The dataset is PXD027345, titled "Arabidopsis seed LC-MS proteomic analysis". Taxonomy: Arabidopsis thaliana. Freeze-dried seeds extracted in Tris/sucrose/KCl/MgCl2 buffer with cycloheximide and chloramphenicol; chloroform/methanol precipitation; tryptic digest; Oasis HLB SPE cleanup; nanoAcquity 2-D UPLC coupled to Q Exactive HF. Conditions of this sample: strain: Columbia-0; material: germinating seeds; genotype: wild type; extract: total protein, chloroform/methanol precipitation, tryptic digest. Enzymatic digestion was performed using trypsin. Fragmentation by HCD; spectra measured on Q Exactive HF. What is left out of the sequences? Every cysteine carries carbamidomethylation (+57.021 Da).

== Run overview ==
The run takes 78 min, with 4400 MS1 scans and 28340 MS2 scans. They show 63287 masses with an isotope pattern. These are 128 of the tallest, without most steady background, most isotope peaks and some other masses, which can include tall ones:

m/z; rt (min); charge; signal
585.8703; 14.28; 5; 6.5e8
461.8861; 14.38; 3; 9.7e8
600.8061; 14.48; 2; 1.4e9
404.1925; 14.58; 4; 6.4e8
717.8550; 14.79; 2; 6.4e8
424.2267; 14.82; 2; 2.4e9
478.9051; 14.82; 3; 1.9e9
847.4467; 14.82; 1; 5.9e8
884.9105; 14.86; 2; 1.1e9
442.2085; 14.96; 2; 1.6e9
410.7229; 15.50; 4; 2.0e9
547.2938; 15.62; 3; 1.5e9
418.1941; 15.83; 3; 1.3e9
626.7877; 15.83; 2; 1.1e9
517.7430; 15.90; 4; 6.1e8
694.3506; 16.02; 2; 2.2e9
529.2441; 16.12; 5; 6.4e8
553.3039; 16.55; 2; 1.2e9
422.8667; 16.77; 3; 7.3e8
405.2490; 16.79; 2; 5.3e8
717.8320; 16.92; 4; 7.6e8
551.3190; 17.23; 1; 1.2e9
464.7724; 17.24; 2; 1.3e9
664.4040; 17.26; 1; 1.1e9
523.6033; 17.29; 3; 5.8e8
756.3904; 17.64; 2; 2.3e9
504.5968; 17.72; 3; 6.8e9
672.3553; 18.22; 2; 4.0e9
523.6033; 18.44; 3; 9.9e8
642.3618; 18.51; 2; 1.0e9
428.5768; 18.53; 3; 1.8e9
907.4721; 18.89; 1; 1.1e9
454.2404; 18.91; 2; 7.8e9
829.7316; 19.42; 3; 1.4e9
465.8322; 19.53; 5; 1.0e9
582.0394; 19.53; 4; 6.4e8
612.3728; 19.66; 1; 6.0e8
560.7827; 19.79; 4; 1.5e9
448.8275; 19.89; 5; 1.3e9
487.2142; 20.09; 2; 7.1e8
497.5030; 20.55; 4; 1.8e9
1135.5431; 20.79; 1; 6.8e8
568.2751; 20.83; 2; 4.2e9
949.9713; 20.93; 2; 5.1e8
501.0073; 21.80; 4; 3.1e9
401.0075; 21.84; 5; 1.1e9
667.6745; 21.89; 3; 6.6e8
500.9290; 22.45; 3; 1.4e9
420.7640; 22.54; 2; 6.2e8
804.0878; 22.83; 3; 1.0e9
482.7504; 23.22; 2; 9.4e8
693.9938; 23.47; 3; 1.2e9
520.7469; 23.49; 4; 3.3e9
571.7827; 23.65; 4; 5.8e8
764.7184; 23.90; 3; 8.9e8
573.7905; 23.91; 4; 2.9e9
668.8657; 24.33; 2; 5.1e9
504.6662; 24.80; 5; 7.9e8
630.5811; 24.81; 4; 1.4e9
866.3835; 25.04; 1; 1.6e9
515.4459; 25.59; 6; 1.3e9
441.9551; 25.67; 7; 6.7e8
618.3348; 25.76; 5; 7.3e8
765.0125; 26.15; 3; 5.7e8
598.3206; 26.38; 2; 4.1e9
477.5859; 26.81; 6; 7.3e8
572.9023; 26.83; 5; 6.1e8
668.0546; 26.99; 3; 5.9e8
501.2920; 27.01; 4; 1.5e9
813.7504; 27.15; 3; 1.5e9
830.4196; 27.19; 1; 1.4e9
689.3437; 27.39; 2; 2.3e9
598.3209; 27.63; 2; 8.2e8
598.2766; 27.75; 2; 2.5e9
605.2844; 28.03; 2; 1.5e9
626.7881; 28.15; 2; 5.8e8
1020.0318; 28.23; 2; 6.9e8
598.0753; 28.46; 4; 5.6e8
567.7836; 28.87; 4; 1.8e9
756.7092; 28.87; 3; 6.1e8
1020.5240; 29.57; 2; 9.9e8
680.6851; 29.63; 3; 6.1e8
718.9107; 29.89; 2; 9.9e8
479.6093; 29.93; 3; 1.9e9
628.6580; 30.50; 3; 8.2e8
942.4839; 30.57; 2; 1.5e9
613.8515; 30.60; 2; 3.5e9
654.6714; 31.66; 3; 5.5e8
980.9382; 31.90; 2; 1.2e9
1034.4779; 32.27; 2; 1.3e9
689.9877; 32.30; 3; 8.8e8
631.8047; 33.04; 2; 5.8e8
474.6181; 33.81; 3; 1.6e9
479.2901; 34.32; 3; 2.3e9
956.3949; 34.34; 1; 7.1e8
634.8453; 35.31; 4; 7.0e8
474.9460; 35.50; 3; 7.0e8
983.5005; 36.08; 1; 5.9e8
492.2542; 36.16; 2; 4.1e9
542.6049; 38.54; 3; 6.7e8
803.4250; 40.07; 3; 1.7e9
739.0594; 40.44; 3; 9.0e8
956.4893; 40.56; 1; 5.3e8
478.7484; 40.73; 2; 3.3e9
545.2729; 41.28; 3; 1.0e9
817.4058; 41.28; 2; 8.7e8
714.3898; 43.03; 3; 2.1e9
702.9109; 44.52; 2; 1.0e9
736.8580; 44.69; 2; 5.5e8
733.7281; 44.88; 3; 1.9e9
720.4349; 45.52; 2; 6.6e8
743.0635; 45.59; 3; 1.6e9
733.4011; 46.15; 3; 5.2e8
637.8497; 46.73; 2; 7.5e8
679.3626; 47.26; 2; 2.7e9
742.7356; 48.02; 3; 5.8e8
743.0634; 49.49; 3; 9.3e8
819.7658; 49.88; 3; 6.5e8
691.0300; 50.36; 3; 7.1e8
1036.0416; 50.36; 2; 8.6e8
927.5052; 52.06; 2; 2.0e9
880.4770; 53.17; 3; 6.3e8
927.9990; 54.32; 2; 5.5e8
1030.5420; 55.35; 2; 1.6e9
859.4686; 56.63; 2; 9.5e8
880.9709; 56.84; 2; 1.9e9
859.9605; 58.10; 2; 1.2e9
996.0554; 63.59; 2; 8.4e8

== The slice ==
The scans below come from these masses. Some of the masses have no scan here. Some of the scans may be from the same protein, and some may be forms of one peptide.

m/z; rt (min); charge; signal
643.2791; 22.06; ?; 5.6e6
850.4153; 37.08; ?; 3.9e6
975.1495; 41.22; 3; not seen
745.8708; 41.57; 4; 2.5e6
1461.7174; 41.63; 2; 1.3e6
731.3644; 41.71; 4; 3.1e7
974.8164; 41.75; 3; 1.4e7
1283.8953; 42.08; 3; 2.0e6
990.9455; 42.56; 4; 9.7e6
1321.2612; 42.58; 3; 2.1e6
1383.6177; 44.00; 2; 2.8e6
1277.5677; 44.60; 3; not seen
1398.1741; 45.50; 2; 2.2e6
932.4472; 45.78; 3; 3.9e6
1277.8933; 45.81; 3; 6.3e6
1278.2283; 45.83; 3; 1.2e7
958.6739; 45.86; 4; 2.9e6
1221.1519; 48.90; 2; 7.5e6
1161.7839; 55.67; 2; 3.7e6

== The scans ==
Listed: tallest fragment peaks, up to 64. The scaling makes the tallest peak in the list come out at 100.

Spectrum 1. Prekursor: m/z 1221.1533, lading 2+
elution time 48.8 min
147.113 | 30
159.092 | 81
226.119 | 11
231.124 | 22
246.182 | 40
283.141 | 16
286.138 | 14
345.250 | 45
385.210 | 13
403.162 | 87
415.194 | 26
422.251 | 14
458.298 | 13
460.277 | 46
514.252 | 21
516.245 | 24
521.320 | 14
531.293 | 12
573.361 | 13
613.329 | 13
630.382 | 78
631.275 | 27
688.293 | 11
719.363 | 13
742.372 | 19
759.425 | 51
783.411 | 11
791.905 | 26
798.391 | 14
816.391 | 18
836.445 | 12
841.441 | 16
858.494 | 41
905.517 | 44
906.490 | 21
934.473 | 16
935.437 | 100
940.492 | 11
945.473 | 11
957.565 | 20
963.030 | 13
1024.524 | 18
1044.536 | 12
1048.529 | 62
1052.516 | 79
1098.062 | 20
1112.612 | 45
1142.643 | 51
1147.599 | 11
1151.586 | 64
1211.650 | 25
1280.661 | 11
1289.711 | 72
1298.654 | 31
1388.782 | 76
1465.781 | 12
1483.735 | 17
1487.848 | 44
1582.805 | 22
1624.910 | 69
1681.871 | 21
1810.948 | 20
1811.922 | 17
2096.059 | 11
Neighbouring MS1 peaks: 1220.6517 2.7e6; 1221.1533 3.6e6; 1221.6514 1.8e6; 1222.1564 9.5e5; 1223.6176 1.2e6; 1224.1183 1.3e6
Annotated peaks: 147.113 y1 +K | 246.182 y2 +V | 345.250 y3 +V | 460.277 y4 +D | 573.361 y5 +L | 630.382 y6 +G | 759.425 y7 +E | 858.494 y8 +V | 957.565 y9 +V | 1142.643 y11 +GQ | 1289.711 y12 +F | 1388.782 y13 +V | 1487.848 y14 +V | 1624.910 y15 +H | 905.517 y17^2 +GK | 963.030 y18^2 +D | 1112.612 y20^2 +WL | 403.162 b3 +TDW | 516.245 b4 +L | 631.275 b5 +D | 688.293 b6 +G | 816.391 b7 +K | 1052.516 b9 +HV | 1151.586 b10 +V | 1298.654 b11 +F | 1483.735 b13 +GQ | 742.372 b13^2 | 1582.805 b14 +V | 791.905 b14^2 | 1681.871 b15 +V | 841.441 b15^2 | 934.473 b17^2 +EG | 2096.059 b19 +LD | 1048.529 b19^2 | 1098.062 b20^2 +V | 1147.599 b21^2 +V | 935.437 b8-H2O | 1024.524 a9 | 1211.650 p-H2O^2 | 286.138 int(LDG) | 385.210 int(VVEG) | 422.251 int(GKHV) | 159.092 immonium W
Candidate: TDWLDGKHVVFGQVVEGLDVVK selected as M+1 - very strong, 99%

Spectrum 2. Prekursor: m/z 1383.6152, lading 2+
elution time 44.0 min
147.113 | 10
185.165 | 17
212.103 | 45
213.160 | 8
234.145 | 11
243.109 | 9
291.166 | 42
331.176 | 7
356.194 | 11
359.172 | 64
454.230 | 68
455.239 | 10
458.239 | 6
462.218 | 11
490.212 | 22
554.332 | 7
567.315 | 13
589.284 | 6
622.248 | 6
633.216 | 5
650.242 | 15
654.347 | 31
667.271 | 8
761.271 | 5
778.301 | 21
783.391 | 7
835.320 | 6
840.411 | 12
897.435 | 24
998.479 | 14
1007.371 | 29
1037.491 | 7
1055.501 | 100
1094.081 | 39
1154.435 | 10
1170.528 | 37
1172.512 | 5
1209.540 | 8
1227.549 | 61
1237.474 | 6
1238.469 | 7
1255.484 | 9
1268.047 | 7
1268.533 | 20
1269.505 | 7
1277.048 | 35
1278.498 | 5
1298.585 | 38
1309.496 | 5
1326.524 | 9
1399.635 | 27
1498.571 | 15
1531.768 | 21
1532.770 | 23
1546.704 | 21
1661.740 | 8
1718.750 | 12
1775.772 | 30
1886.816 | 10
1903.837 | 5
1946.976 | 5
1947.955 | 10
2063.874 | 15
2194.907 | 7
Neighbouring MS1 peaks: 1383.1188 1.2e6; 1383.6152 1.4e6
Annotated peaks: 147.113 y1 +K | 234.145 y2 +S | 291.166 y3 +G | 454.230 y4 +Y | 567.315 y5 +I | 654.347 y6 +S | 783.391 y7 +E | 840.411 y8 +G | 897.435 y9 +G | 998.479 y10 +T | 1055.501 y11 +G | 1170.528 y12 +N[+0.9840] | 1227.549 y13 +G | 1298.585 y14 +A | 1399.635 y15 +T | 1546.704 y16 +F | 1661.740 y17 +D | 1718.750 y18 +G | 1775.772 y19 +G | 1903.837 y20 +Q | 2063.874 y21 +C | 2194.907 y22 +M | 1277.048 y25^2 +PNF | 213.160 b2 +VI | 1037.491 y11-H2O | 1209.540 y13-H2O | 1886.816 y20-NH3 | 1268.533 y25-NH3^2 | 185.165 a2 | 212.103 int(PN) | 243.109 int(QGG) | 359.172 int(PNF) | 490.212 int(PNFM) | 650.242 int(PNFMC) | 778.301 int(PNFMCQ)
Candidate: VIPNFMCQGGDFTAGN[+0.9840]GTGGESIYGSK selected as M+1 - strong, 85%; else none of these - very weak, 15%

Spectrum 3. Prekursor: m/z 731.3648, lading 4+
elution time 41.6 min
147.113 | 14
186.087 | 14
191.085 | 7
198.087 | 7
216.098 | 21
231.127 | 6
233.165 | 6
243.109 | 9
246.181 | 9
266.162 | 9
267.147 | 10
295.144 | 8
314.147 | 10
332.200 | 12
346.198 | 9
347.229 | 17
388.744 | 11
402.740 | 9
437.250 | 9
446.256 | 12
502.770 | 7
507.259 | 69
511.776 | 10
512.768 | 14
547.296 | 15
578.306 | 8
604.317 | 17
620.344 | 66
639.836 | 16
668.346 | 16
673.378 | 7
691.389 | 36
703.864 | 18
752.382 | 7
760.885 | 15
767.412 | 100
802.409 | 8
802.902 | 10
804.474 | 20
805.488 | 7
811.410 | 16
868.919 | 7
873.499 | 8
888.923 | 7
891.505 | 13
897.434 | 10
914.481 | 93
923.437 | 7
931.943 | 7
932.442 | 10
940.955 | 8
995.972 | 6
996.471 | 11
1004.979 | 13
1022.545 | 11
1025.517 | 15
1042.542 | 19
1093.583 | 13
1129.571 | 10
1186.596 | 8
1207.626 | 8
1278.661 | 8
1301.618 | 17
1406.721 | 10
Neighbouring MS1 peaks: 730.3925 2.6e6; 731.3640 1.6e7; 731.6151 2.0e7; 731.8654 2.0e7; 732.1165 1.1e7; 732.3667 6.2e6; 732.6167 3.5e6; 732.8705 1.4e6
Annotated peaks: 147.113 y1 +K | 246.181 y2 +V | 347.229 y3 +T | 507.259 y4 +C | 620.344 y5 +I | 767.412 y6 +F | 914.481 y7 +F | 1042.542 y8 +Q | 1129.571 y9 +S | 1186.596 y10 +G | 1301.618 y11 +N[+0.9840] | 266.162 b2 +KH | 578.306 b6 | 691.389 b7 +I | 346.198 b7^2 | 804.474 b8 +L | 402.740 b8^2 | 891.505 b9 +S | 446.256 b9^2 | 1022.545 b10 +M | 511.776 b10^2 | 1093.583 b11 +A | 547.296 b11^2 | 1207.626 b12 +N | 604.317 b12^2 | 1278.661 b13 +A | 639.836 b13^2 | 668.346 b14^2 +G | 1406.721 b15 +A | 703.864 b15^2 | 760.885 b16^2 +N | 811.410 b17^2 +T | 868.919 b18^2 +N[+0.9840] | 897.434 b19^2 +G | 940.955 b20^2 +S | 1004.979 b21^2 +Q | 1025.517 y8-NH3 | 512.768 y8-H2O^2 | 673.378 b7-H2O | 873.499 b9-H2O | 437.250 b9-H2O^2 | 502.770 b10-H2O^2 | 802.409 b17-H2O^2 | 802.902 b17-NH3^2 | 888.923 b19-NH3^2 | 931.943 b20-H2O^2 | 932.442 b20-NH3^2 | 995.972 b21-H2O^2 | 996.471 b21-NH3^2 | 186.087 int(AN) | 198.087 int(NT-H2O) | 216.098 int(NT) | 243.109 int(NAG) | 267.147 int(FF-CO) | 295.144 int(FF) | 314.147 int(ANAG)
Candidate: KHTGPGILSMANAGANTN[+0.9840]GSQFFICTVK - very strong, 99%

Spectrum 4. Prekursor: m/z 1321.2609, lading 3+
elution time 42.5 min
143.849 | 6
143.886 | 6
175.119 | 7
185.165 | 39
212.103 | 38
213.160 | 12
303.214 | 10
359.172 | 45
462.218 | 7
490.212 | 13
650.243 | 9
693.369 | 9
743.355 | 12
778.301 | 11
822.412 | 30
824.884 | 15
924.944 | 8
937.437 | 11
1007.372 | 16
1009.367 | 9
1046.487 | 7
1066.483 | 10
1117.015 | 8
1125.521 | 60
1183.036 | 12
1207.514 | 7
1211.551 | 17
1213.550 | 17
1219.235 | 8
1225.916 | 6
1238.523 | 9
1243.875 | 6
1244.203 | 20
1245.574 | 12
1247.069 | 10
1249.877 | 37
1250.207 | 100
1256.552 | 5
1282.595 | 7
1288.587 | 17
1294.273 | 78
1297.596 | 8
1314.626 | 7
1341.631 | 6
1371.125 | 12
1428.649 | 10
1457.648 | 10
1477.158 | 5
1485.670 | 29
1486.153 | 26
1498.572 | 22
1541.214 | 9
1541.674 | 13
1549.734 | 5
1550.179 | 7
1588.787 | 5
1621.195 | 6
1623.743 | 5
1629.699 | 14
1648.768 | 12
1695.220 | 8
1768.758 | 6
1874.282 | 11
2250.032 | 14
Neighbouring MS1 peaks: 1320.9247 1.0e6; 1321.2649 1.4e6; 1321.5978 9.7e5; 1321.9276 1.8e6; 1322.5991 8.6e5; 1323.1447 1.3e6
Annotated peaks: 303.214 y2 +RK | 693.369 y5 +NFE | 822.412 y6 +E | 937.437 y7 +D | 1066.483 y8 +E | 1213.550 y9 +F | 743.355 y12^2 +GSK | 1648.768 y13 +Y | 824.884 y13^2 | 924.944 y15^2 +SI | 1046.487 y18^2 +GGE | 2250.032 y20 +GT | 1125.521 y20^2 | 1183.036 y21^2 +N[+0.9840] | 1211.551 y22^2 +G | 1247.069 y23^2 +A | 1297.596 y24^2 +T | 1371.125 y25^2 +F | 1629.699 y30^2 | 1695.220 y31^2 +M | 1768.758 y32^2 +F | 1249.877 y34^3 +PN | 213.160 b2 +VI | 1117.015 y20-NH3^2 | 1288.587 y24-H2O^2 | 1477.158 y28-NH3^2 | 1621.195 y30-NH3^2 | 185.165 a2 | 212.103 int(PN) | 359.172 int(PNF) | 490.212 int(PNFM) | 650.243 int(PNFMC) | 778.301 int(PNFMCQ) | 1250.207 y34^3 isotope
Candidate: VIPNFMCQGGDFTAGN[+0.9840]GTGGESIYGSKFEDENFERK selected as M+2 - strong, 90%

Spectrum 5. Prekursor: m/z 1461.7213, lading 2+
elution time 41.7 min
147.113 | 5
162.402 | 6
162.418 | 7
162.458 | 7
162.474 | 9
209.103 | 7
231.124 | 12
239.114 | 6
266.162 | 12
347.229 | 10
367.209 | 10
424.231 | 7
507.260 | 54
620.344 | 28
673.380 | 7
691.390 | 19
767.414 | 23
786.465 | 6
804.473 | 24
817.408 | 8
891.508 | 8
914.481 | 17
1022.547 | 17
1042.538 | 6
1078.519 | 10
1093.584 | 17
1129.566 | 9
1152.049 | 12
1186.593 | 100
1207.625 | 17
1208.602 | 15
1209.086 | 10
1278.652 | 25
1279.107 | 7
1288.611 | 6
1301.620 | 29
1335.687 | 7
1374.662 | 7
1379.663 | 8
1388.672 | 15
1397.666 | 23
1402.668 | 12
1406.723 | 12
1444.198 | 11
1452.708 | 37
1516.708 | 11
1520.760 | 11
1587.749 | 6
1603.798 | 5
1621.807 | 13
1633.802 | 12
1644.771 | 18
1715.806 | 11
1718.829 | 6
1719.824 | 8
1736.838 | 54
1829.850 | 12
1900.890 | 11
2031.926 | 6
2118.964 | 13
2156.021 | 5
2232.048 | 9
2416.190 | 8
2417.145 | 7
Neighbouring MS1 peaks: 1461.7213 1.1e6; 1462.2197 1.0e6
The same neutral mass as scan 3, in a different charge state and at about the same time. Recurring here: that scan's y4, y5, y6, y7, y8, y9, y10 and y11.
Annotated peaks: 147.113 y1 +K | 347.229 y3 +TV | 507.260 y4 +C | 620.344 y5 +I | 767.414 y6 +F | 914.481 y7 +F | 1042.538 y8 +Q | 1129.566 y9 +S | 1186.593 y10 +G | 1301.620 y11 +N[+0.9840] | 1402.668 y12 +T | 1516.708 y13 +N | 1587.749 y14 +A | 1644.771 y15 +G | 1715.806 y16 +A | 1829.850 y17 +N | 1900.890 y18 +A | 2031.926 y19 +M | 2118.964 y20 +S | 2232.048 y21 +L | 1397.666 y27^2 | 266.162 b2 +KH | 367.209 b3 +T | 424.231 b4 +G | 691.390 b7 +PGI | 804.473 b8 +L | 891.508 b9 +S | 1022.547 b10 +M | 1093.584 b11 +A | 1207.625 b12 +N | 1278.652 b13 +A | 1335.687 b14 +G | 1406.723 b15 +A | 1520.760 b16 +N | 1621.807 b17 +T | 1736.838 b18 +N[+0.9840] | 2156.021 b22 | 1078.519 b22^2 | 1152.049 b23^2 +F | 2416.190 b24 +I | 1288.611 b25^2 +C | 1388.672 b27^2 +TV | 673.380 b7-H2O | 786.465 b8-H2O | 1603.798 b17-H2O | 1718.829 b18-H2O | 1719.824 b18-NH3 | 1379.663 b27-H2O^2 | 1452.708 p-H2O^2 | 239.114 int(HT)
Candidate: KHTGPGILSMANAGANTN[+0.9840]GSQFFICTVK - very strong, 99%

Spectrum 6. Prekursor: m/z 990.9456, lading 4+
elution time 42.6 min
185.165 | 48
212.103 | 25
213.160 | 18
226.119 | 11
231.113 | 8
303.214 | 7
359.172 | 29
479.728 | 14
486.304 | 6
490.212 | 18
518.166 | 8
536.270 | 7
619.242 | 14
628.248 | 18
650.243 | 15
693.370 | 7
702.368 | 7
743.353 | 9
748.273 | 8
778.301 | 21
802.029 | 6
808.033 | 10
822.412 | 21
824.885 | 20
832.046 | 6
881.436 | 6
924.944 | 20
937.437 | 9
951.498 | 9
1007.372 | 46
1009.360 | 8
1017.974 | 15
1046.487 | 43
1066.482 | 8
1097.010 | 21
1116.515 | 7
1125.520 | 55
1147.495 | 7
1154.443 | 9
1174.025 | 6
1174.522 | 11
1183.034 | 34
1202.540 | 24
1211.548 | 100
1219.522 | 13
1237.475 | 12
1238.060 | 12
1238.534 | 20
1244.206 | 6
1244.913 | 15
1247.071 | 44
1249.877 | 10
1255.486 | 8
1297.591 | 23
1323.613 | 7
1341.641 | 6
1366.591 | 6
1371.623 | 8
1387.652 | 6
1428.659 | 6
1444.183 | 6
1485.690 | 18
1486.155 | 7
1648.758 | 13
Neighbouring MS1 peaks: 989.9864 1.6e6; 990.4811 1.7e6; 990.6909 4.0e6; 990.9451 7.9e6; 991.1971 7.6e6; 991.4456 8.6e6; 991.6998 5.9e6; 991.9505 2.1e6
Annotated peaks: 303.214 y2 +RK | 693.370 y5 +NFE | 822.412 y6 +E | 937.437 y7 +D | 1066.482 y8 +E | 1341.641 y10 +KF | 1485.690 y12 +GS | 743.353 y12^2 | 1648.758 y13 +Y | 824.885 y13^2 | 881.436 y14^2 +I | 924.944 y15^2 +S | 1017.974 y17^2 +GE | 1046.487 y18^2 +G | 1097.010 y19^2 +T | 1125.520 y20^2 +G | 1183.034 y21^2 +N[+0.9840] | 1211.548 y22^2 +G | 808.033 y22^3 | 1247.071 y23^2 +A | 1297.591 y24^2 +T | 1249.877 y34^3 | 213.160 b2 +VI | 702.368 b6 | 1219.522 b11 | 1366.591 b12 +F | 1116.515 y20-H2O^2 | 1174.025 y21-H2O^2 | 1174.522 y21-NH3^2 | 1202.540 y22-H2O^2 | 1238.060 y23-H2O^2 | 185.165 a2 | 212.103 int(PN) | 359.172 int(PNF) | 490.212 int(PNFM) | 650.243 int(PNFMC) | 778.301 int(PNFMCQ)
Candidate: VIPNFMCQGGDFTAGN[+0.9840]GTGGESIYGSKFEDENFERK selected as M+1 - strong, 90%

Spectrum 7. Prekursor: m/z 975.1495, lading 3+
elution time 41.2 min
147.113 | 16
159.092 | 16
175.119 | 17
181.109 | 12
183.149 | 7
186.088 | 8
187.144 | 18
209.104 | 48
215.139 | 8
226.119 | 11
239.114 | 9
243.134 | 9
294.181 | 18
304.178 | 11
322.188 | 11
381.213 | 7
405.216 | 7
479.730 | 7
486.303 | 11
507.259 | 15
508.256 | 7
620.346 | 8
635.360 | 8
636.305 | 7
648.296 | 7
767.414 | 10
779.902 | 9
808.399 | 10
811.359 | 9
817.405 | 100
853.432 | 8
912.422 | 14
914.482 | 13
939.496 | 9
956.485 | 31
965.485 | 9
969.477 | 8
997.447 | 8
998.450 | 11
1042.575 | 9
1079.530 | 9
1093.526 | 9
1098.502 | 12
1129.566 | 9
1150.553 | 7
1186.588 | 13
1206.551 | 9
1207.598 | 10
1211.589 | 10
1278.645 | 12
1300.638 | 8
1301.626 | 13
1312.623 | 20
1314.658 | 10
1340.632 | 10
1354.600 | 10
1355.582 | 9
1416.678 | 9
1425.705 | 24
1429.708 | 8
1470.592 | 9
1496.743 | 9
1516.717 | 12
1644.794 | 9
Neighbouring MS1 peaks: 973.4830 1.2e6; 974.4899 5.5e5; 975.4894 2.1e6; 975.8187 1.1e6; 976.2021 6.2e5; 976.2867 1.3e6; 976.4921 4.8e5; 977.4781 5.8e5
Annotated peaks: 147.113 y1 +K | 507.259 y4 +CTV | 620.346 y5 +I | 767.414 y6 +F | 914.482 y7 +F | 1129.566 y9 +SQ | 1186.588 y10 +G | 1301.626 y11 +N[+0.9840] | 1516.717 y13 +NT | 1644.794 y15 +GA | 1278.645 b13
Candidate: KHTGPGILSMANAGANTN[+0.9840]GSQFFICTVK selected as M+1 - moderate, 75%; else KHTGPGILSMANAGAN[+0.9840]TNGSQFFICTVK selected as M+1 - very weak, 10%; else none of these - very weak, 15%

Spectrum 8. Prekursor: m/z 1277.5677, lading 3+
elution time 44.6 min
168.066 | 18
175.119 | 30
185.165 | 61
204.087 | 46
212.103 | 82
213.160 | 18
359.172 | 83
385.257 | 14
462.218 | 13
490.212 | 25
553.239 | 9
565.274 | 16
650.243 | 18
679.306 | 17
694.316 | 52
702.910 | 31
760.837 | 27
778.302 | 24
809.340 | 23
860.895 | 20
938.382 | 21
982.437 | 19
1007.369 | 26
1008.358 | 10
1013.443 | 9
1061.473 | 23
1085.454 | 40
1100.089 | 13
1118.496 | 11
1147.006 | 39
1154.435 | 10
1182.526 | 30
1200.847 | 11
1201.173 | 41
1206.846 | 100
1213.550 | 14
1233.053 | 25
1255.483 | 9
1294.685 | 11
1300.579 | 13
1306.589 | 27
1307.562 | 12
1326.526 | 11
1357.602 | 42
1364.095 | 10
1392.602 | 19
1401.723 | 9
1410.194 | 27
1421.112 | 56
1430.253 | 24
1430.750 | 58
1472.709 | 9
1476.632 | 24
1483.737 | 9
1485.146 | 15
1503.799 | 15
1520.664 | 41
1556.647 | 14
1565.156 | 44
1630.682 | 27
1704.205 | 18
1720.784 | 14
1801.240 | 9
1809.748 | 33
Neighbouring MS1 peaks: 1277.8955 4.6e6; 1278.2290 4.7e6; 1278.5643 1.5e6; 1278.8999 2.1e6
Annotated peaks: 175.119 y1 +R | 565.274 y4 +NFE | 694.316 y5 +E | 809.340 y6 +D | 938.382 y7 +E | 1085.454 y8 +F | 1213.550 y9 +K | 1300.579 y10 +S | 1357.602 y11 +G | 679.306 y11^2 | 1520.664 y12 +Y | 760.837 y12^2 | 1720.784 y14 +SI | 860.895 y14^2 | 982.437 y17^2 +GGE | 1061.473 y19^2 +GT | 1118.496 y20^2 +N | 1147.006 y21^2 +G | 1182.526 y22^2 +A | 1233.053 y23^2 +T | 1306.589 y24^2 +F | 1364.095 y25^2 +D | 1392.602 y26^2 +G | 1421.112 y27^2 +G | 1485.146 y28^2 +Q | 1565.156 y29^2 +C | 1630.682 y30^2 +M | 1704.205 y31^2 +F | 1206.846 y33^3 +PN | 213.160 b2 +VI | 1476.632 y28-NH3^2 | 1556.647 y29-NH3^2 | 1801.240 y33-NH3^2 | 185.165 a2 | 212.103 int(PN) | 359.172 int(PNF) | 490.212 int(PNFM) | 650.243 int(PNFMC) | 778.302 int(PNFMCQ)
Candidate: VIPNFMCQGGDFTAGNGTGGESIYGSKFEDENFER - very strong, 99%

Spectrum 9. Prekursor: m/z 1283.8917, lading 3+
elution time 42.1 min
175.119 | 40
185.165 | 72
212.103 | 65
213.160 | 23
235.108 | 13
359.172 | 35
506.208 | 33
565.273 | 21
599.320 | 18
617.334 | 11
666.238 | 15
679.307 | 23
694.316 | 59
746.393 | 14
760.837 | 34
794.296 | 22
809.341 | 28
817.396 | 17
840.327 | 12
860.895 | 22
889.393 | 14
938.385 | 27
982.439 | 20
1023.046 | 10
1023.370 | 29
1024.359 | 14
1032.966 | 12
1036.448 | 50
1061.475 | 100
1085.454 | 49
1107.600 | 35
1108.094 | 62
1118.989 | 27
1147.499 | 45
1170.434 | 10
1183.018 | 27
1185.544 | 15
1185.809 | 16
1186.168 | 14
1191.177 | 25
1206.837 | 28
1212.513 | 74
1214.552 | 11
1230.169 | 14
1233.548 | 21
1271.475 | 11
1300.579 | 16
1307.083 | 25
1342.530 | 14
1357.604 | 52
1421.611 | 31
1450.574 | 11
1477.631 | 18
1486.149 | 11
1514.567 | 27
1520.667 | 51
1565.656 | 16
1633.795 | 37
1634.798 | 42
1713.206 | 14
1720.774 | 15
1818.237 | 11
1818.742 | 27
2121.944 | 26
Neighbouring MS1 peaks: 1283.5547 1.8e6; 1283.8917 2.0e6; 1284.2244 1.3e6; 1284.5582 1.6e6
Annotated peaks: 175.119 y1 +R | 565.273 y4 +NFE | 694.316 y5 +E | 809.341 y6 +D | 938.385 y7 +E | 1085.454 y8 +F | 1300.579 y10 +SK | 1357.604 y11 +G | 679.307 y11^2 | 1520.667 y12 +Y | 760.837 y12^2 | 1720.774 y14 +SI | 860.895 y14^2 | 982.439 y17^2 +GGE | 1032.966 y18^2 +T | 2121.944 y19 +G | 1061.475 y19^2 | 1118.989 y20^2 +N[+0.9840] | 1147.499 y21^2 +G | 1183.018 y22^2 +A | 1233.548 y23^2 +T | 1307.083 y24^2 +F | 1421.611 y27^2 +GGD | 1565.656 y29^2 +CQ | 1212.513 y33^3 | 213.160 b2 +VI | 185.165 a2 | 212.103 int(PN) | 359.172 int(PNF) | 506.208 int(PNFM[+15.9949]) | 666.238 int(PNFM[+15.9949]C) | 794.296 int(PNFM[+15.9949]CQ)
Candidate: VIPNFM[+15.9949]CQGGDFTAGN[+0.9840]GTGGESIYGSKFEDENFER selected as M+2 - strong, 90%

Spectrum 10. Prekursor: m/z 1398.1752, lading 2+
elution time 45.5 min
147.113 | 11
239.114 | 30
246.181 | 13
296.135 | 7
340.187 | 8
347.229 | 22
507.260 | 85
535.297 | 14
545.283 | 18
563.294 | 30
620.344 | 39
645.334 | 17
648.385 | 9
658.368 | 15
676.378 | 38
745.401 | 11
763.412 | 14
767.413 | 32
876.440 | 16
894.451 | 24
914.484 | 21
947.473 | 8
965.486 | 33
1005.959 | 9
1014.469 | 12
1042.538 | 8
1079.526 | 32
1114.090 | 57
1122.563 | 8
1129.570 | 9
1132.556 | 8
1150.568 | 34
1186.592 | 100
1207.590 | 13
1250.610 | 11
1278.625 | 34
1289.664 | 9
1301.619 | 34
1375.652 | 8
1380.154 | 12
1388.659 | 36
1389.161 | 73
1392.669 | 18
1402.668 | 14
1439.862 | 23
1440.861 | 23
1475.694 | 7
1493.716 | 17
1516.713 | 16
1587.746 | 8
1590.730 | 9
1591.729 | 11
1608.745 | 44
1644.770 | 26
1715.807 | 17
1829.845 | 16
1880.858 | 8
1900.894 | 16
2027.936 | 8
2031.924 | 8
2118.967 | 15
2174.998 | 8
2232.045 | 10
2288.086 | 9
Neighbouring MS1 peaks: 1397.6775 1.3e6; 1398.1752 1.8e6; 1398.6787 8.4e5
Annotated peaks: 147.113 y1 +K | 246.181 y2 +V | 347.229 y3 +T | 507.260 y4 +C | 620.344 y5 +I | 767.413 y6 +F | 914.484 y7 +F | 1042.538 y8 +Q | 1129.570 y9 +S | 1186.592 y10 +G | 1301.619 y11 +N[+0.9840] | 1402.668 y12 +T | 1516.713 y13 +N | 1587.746 y14 +A | 1644.770 y15 +G | 1715.807 y16 +A | 1829.845 y17 +N | 1900.894 y18 +A | 2031.924 y19 +M | 2118.967 y20 +S | 2232.045 y21 +L | 239.114 b2 +HT | 296.135 b3 +G | 563.294 b6 +PGI | 676.378 b7 +L | 763.412 b8 +S | 894.451 b9 +M | 965.486 b10 +A | 1079.526 b11 +N | 1150.568 b12 +A | 1207.590 b13 +G | 1278.625 b14 +A | 1392.669 b15 +N | 1493.716 b16 +T | 1608.745 b17 +N[+0.9840] | 1880.858 b20 +GSQ | 2027.936 b21 +F | 1014.469 b21^2 | 2174.998 b22 +F | 2288.086 b23 +I | 545.283 b6-H2O | 658.368 b7-H2O | 745.401 b8-H2O | 876.440 b9-H2O | 947.473 b10-H2O | 1132.556 b12-H2O | 1375.652 b15-NH3 | 1475.694 b16-H2O | 1590.730 b17-H2O | 1591.729 b17-NH3 | 1005.959 b21-NH3^2 | 535.297 a6 | 648.385 a7 | 1388.659 p-H2O^2 | 1389.161 p-NH3^2
Candidate: HTGPGILSMANAGANTN[+0.9840]GSQFFICTVK selected as M+1 - strong, 90%

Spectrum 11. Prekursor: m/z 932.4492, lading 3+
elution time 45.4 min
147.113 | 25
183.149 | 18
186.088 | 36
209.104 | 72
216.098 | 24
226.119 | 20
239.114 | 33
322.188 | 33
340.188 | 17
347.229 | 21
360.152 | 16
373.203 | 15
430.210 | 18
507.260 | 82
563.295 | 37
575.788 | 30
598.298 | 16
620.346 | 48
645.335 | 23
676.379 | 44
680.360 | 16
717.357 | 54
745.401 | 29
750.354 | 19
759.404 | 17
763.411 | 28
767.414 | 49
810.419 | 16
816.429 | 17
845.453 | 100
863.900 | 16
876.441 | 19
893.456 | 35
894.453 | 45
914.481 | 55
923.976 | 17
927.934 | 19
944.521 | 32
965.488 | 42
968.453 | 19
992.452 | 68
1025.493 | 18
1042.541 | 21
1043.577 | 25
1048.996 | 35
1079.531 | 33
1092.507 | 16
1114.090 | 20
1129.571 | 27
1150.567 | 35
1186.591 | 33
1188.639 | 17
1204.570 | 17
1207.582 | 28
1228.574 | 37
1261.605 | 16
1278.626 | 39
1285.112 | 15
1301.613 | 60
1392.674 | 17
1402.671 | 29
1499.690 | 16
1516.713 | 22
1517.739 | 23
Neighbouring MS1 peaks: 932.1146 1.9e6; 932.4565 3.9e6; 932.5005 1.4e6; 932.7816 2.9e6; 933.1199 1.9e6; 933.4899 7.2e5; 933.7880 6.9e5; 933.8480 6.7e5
Annotated peaks: 147.113 y1 +K | 347.229 y3 +TV | 507.260 y4 +C | 620.346 y5 +I | 767.414 y6 +F | 914.481 y7 +F | 1042.541 y8 +Q | 1129.571 y9 +S | 1186.591 y10 +G | 1301.613 y11 +N[+0.9840] | 1402.671 y12 +T | 1516.713 y13 +N | 239.114 b2 +HT | 563.295 b6 | 676.379 b7 +L | 763.411 b8 +S | 894.453 b9 +M | 965.488 b10 +A | 1079.531 b11 +N | 1150.567 b12 +A | 575.788 b12^2 | 1207.582 b13 +G | 1278.626 b14 +A | 1392.674 b15 +N | 1499.690 y13-NH3 | 745.401 b8-H2O | 373.203 b8-H2O^2 | 876.441 b9-H2O | 1261.605 b14-NH3 | 186.088 int(AN) | 216.098 int(NT)
Candidate: HTGPGILSMANAGANTN[+0.9840]GSQFFICTVK selected as M+1 - strong, 90%

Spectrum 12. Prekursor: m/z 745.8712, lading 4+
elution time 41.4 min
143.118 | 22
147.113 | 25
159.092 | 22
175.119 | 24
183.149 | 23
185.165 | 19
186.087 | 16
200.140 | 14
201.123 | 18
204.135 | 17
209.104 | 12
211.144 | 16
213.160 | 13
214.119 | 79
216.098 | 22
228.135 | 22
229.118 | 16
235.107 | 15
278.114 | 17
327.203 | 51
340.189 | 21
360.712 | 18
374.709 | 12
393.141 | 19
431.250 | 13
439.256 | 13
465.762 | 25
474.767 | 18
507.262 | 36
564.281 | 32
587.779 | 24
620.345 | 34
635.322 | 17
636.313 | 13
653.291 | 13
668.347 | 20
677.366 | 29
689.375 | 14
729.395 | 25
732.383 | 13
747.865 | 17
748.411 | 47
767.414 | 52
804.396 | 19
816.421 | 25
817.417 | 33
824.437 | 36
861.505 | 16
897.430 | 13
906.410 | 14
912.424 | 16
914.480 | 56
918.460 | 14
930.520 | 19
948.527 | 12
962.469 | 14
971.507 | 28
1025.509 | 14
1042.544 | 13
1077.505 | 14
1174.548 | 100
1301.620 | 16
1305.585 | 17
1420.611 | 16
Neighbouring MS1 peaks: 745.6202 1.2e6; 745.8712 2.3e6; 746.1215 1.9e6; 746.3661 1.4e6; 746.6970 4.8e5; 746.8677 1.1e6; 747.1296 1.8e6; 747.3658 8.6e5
Annotated peaks: 147.113 y1 +K | 507.262 y4 +CTV | 620.345 y5 +I | 767.414 y6 +F | 914.480 y7 +F | 1042.544 y8 +Q | 564.281 b5 | 912.424 b26^3 | 1025.509 y8-NH3 | 906.410 y17-NH3^2
Candidate: [+43.0058]-KHTGPGILSM[+15.9949]ANAGANTNGSQFFICTVK - very weak, 15%; else [+43.0058]-KHTGP[+15.9949]GILSMANAGANTNGSQFFICTVK - very weak, 10%; else none of these - moderate, 75%

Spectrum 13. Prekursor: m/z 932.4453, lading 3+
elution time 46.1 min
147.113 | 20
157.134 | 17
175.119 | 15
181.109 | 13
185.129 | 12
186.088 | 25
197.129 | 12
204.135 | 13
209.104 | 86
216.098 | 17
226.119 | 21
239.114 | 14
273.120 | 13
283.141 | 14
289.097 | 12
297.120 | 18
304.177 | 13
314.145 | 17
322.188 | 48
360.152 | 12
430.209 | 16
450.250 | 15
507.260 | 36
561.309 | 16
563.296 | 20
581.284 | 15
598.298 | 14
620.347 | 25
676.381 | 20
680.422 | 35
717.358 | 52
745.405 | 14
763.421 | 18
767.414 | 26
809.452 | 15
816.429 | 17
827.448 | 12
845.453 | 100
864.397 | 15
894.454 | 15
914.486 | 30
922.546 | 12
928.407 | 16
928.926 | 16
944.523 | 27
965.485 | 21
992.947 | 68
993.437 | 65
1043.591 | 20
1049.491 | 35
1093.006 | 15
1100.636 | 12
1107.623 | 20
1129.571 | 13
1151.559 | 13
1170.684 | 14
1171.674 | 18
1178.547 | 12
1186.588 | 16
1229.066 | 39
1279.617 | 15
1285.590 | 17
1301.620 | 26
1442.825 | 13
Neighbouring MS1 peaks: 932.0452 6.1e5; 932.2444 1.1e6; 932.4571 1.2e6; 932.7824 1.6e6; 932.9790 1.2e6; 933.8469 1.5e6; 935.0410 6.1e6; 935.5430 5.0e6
Relative to scan 5, this peptide measures about 127.11 Da lighter. The peaks in common include scan 5's y1, y4, y5, y6, y7, y9, y10 and y11. Shifted by that mass: that scan's b13 to 1151.559 (b12 here), b15 to 1279.617 (b14 here).
Annotated peaks: 147.113 y1 +K | 507.260 y4 +CTV | 620.347 y5 +I | 767.414 y6 +F | 914.486 y7 +F | 1129.571 y9 +SQ | 1186.588 y10 +G | 1301.620 y11 +N[+0.9840] | 239.114 b2 +HT | 563.296 b6 | 676.381 b7 +L | 763.421 b8 +S | 894.454 b9 +M | 965.485 b10 +A | 1151.559 b12 +N[+0.9840]A | 1279.617 b14 +GA | 745.405 b8-H2O | 273.120 int(GSQ) | 314.145 int(AGAN)
Candidate: HTGPGILSMAN[+0.9840]AGANTN[+0.9840]GSQFFICTVK - strong, 95%

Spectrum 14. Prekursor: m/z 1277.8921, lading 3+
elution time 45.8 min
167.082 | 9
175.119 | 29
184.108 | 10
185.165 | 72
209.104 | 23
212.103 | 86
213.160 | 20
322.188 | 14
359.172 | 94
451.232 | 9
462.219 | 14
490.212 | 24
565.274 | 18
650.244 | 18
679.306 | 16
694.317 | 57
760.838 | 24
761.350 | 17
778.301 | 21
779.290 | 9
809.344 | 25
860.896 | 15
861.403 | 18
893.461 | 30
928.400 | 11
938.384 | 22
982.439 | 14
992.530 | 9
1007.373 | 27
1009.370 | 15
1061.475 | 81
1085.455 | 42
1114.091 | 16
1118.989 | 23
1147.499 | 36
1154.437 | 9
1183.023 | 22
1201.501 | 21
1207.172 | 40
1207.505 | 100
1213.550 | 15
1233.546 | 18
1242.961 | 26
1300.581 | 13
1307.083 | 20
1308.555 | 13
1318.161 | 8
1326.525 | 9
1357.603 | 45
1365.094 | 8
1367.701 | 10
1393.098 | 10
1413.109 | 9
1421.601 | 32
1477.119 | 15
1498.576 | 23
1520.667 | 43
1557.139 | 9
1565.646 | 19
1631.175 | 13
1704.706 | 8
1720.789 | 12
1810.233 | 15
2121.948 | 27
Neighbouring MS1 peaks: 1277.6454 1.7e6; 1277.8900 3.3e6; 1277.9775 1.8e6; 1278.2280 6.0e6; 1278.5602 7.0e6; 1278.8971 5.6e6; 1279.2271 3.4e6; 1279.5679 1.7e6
Relative to scan 8, this peptide measures about 0.97 Da heavier. The peaks in common include that scan's y11, y11^2, y12, y12^2, y14, y14^2, y17^2 and y19^2. Moved by the same mass, divided by the ion's charge: that scan's y20^2 to 1118.989, y21^2 to 1147.499, y22^2 to 1183.023, y23^2 to 1233.546, y24^2 to 1307.083.
Annotated peaks: 175.119 y1 +R | 451.232 y3 +FE | 565.274 y4 +N | 694.317 y5 +E | 809.344 y6 +D | 938.384 y7 +E | 1085.455 y8 +F | 1213.550 y9 +K | 1300.581 y10 +S | 1357.603 y11 +G | 679.306 y11^2 | 1520.667 y12 +Y | 760.838 y12^2 | 1720.789 y14 +SI | 860.896 y14^2 | 982.439 y17^2 +GGE | 2121.948 y19 +GT | 1061.475 y19^2 | 1118.989 y20^2 +N[+0.9840] | 1147.499 y21^2 +G | 1183.023 y22^2 +A | 1233.546 y23^2 +T | 1307.083 y24^2 +F | 1393.098 y26^2 +GD | 1421.601 y27^2 +G | 1565.646 y29^2 +CQ | 1631.175 y30^2 +M | 1704.706 y31^2 +F | 1207.172 y33^3 +PN | 213.160 b2 +VI | 1413.109 y27-NH3^2 | 1477.119 y28-NH3^2 | 1557.139 y29-NH3^2 | 1365.094 b27-H2O^2 | 185.165 a2 | 184.108 int(PN-CO) | 212.103 int(PN) | 359.172 int(PNF) | 490.212 int(PNFM) | 650.244 int(PNFMC) | 778.301 int(PNFMCQ) | 861.403 y14^2 isotope | 1207.505 y33^3 isotope
Candidate: VIPNFMCQGGDFTAGN[+0.9840]GTGGESIYGSKFEDENFER - very strong, 98%

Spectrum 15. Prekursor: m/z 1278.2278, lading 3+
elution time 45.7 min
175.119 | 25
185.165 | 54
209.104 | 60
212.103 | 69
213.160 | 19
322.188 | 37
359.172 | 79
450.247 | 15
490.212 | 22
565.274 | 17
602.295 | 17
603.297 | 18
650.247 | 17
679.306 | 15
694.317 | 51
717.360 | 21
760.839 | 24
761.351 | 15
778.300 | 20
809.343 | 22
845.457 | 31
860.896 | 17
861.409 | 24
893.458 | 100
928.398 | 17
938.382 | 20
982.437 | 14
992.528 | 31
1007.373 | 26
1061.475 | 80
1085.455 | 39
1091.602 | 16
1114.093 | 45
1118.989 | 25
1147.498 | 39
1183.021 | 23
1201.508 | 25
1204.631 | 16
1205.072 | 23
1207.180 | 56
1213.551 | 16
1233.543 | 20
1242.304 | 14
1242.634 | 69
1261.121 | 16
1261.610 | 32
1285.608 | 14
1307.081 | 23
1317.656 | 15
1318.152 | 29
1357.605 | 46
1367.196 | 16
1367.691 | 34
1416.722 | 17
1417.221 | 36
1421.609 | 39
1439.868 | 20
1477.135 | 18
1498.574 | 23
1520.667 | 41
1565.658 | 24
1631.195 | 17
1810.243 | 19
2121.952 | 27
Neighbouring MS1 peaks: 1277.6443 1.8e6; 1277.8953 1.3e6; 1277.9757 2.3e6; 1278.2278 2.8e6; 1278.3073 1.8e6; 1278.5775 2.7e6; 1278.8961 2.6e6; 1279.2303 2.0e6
Annotated peaks: 175.119 y1 +R | 565.274 y4 +NFE | 694.317 y5 +E | 809.343 y6 +D | 938.382 y7 +E | 1085.455 y8 +F | 1213.551 y9 +K | 1357.605 y11 +GS | 679.306 y11^2 | 1520.667 y12 +Y | 760.839 y12^2 | 860.896 y14^2 +SI | 982.437 y17^2 +GGE | 2121.952 y19 +GT | 1061.475 y19^2 | 1118.989 y20^2 +N[+0.9840] | 1147.498 y21^2 +G | 1183.021 y22^2 +A | 1233.543 y23^2 +T | 1307.081 y24^2 +F | 1421.609 y27^2 +GGD | 1565.658 y29^2 +CQ | 1810.243 y33^2 | 1207.180 y33^3 | 213.160 b2 +VI | 1477.135 y28-NH3^2 | 1201.508 b11-H2O | 185.165 a2 | 212.103 int(PN) | 359.172 int(PNF) | 490.212 int(PNFM) | 650.247 int(PNFMC) | 778.300 int(PNFMCQ)
Candidate: VIPNFMCQGGDFTAGN[+0.9840]GTGGESIYGSKFEDENFER selected as M+1 - strong, 85%; else none of these - very weak, 15%

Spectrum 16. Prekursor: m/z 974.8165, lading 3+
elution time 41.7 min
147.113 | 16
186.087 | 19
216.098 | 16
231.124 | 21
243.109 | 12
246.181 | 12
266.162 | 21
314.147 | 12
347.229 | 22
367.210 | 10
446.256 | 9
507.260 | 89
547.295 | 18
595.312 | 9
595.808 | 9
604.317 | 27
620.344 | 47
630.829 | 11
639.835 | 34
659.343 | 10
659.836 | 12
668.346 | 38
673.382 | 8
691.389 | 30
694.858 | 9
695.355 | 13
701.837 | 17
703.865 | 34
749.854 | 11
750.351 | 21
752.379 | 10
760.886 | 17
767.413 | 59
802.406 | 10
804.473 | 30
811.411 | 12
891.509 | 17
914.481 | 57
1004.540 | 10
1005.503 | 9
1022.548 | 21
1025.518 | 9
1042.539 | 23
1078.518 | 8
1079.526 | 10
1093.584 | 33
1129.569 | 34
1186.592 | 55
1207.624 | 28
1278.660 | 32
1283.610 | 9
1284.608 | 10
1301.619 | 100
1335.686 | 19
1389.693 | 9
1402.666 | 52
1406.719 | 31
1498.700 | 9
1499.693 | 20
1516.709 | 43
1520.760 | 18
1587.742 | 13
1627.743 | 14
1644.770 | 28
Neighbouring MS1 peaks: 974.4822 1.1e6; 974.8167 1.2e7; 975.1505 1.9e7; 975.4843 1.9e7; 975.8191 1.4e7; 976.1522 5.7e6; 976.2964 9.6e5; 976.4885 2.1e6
The same neutral mass as scan 5, in a different charge state and at about the same time. Recurring here: that scan's y8, y9, y10, y11, y12, y13, y14 and y15.
Annotated peaks: 147.113 y1 +K | 246.181 y2 +V | 347.229 y3 +T | 507.260 y4 +C | 620.344 y5 +I | 767.413 y6 +F | 914.481 y7 +F | 1042.539 y8 +Q | 1129.569 y9 +S | 1186.592 y10 +G | 1301.619 y11 +N[+0.9840] | 1402.666 y12 +T | 701.837 y12^2 | 1516.709 y13 +N | 1587.742 y14 +A | 1644.770 y15 +G | 266.162 b2 +KH | 367.210 b3 +T | 691.389 b7 | 804.473 b8 +L | 891.509 b9 +S | 446.256 b9^2 | 1022.548 b10 +M | 1093.584 b11 +A | 547.295 b11^2 | 1207.624 b12 +N | 604.317 b12^2 | 1278.660 b13 +A | 639.835 b13^2 | 1335.686 b14 +G | 668.346 b14^2 | 1406.719 b15 +A | 703.865 b15^2 | 1520.760 b16 +N | 760.886 b16^2 | 811.411 b17^2 +T | 1078.518 b22^2 | 1025.518 y8-NH3 | 1283.610 y11-H2O | 1498.700 y13-H2O | 1499.693 y13-NH3 | 749.854 y13-H2O^2 | 750.351 y13-NH3^2 | 1627.743 y15-NH3 | 673.382 b7-H2O | 1004.540 b10-H2O | 595.312 b12-H2O^2 | 595.808 b12-NH3^2 | 630.829 b13-H2O^2 | 659.343 b14-H2O^2 | 659.836 b14-NH3^2 | 1389.693 b15-NH3 | 694.858 b15-H2O^2 | 695.355 b15-NH3^2 | 752.379 b16-NH3^2 | 802.406 b17-H2O^2 | 186.087 int(AN) | 216.098 int(NT) | 243.109 int(NAG) | 314.147 int(ANAG) | 1284.608 y11-H2O isotope
Candidate: KHTGPGILSMANAGANTN[+0.9840]GSQFFICTVK - very strong, 99%

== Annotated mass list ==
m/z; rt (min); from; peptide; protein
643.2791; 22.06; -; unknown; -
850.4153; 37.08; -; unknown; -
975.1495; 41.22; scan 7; KHTGPGILSMANAGANTN[+0.9840]GSQFFICTVK selected as M+1 (uncertain); CYP18-3 (or a close relative)
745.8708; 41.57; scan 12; [+43.0058]-KHTGPGILSM[+15.9949]ANAGANTNGSQFFICTVK (only a guess); CYP18-3 (or a close relative), if the peptide is right
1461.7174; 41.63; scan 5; KHTGPGILSMANAGANTN[+0.9840]GSQFFICTVK; CYP18-3 (or a close relative)
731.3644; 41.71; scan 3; KHTGPGILSMANAGANTN[+0.9840]GSQFFICTVK; CYP18-3 (or a close relative)
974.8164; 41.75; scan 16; KHTGPGILSMANAGANTN[+0.9840]GSQFFICTVK; CYP18-3 (or a close relative)
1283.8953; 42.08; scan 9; VIPNFM[+15.9949]CQGGDFTAGN[+0.9840]GTGGESIYGSKFEDENFER selected as M+2; CYP18-3
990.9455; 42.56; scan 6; VIPNFMCQGGDFTAGN[+0.9840]GTGGESIYGSKFEDENFERK selected as M+1; CYP18-3
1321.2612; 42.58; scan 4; VIPNFMCQGGDFTAGN[+0.9840]GTGGESIYGSKFEDENFERK selected as M+2; CYP18-3
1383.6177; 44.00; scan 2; VIPNFMCQGGDFTAGN[+0.9840]GTGGESIYGSK selected as M+1; CYP18-3
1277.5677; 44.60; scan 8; VIPNFMCQGGDFTAGNGTGGESIYGSKFEDENFER; CYP18-3
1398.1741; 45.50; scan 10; HTGPGILSMANAGANTN[+0.9840]GSQFFICTVK selected as M+1; CYP18-3 (or a close relative)
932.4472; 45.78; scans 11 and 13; HTGPGILSMAN[+0.9840]AGANTN[+0.9840]GSQFFICTVK; CYP18-3 (or a close relative)
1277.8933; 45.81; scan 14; VIPNFMCQGGDFTAGN[+0.9840]GTGGESIYGSKFEDENFER; CYP18-3
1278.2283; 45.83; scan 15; VIPNFMCQGGDFTAGN[+0.9840]GTGGESIYGSKFEDENFER selected as M+1; CYP18-3
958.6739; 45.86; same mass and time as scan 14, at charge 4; VIPNFMCQGGDFTAGN[+0.9840]GTGGESIYGSKFEDENFER; CYP18-3
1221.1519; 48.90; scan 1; TDWLDGKHVVFGQVVEGLDVVK selected as M+1; CYP18-3 (or a close relative)
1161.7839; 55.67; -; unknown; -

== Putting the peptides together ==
- Scans 1, 2, 3, 4, 5, 6, 7, 8, 9, 10, 11, 13, 14, 15 and 16: 6 peptides of Peptidyl-prolyl cis-trans isomerase CYP18-3 (CYP18-3, P34790). These scans cover residues 63-147 of its 172 residues. 3 of the peptides could also come from a close relative. Scan 12 may belong here too.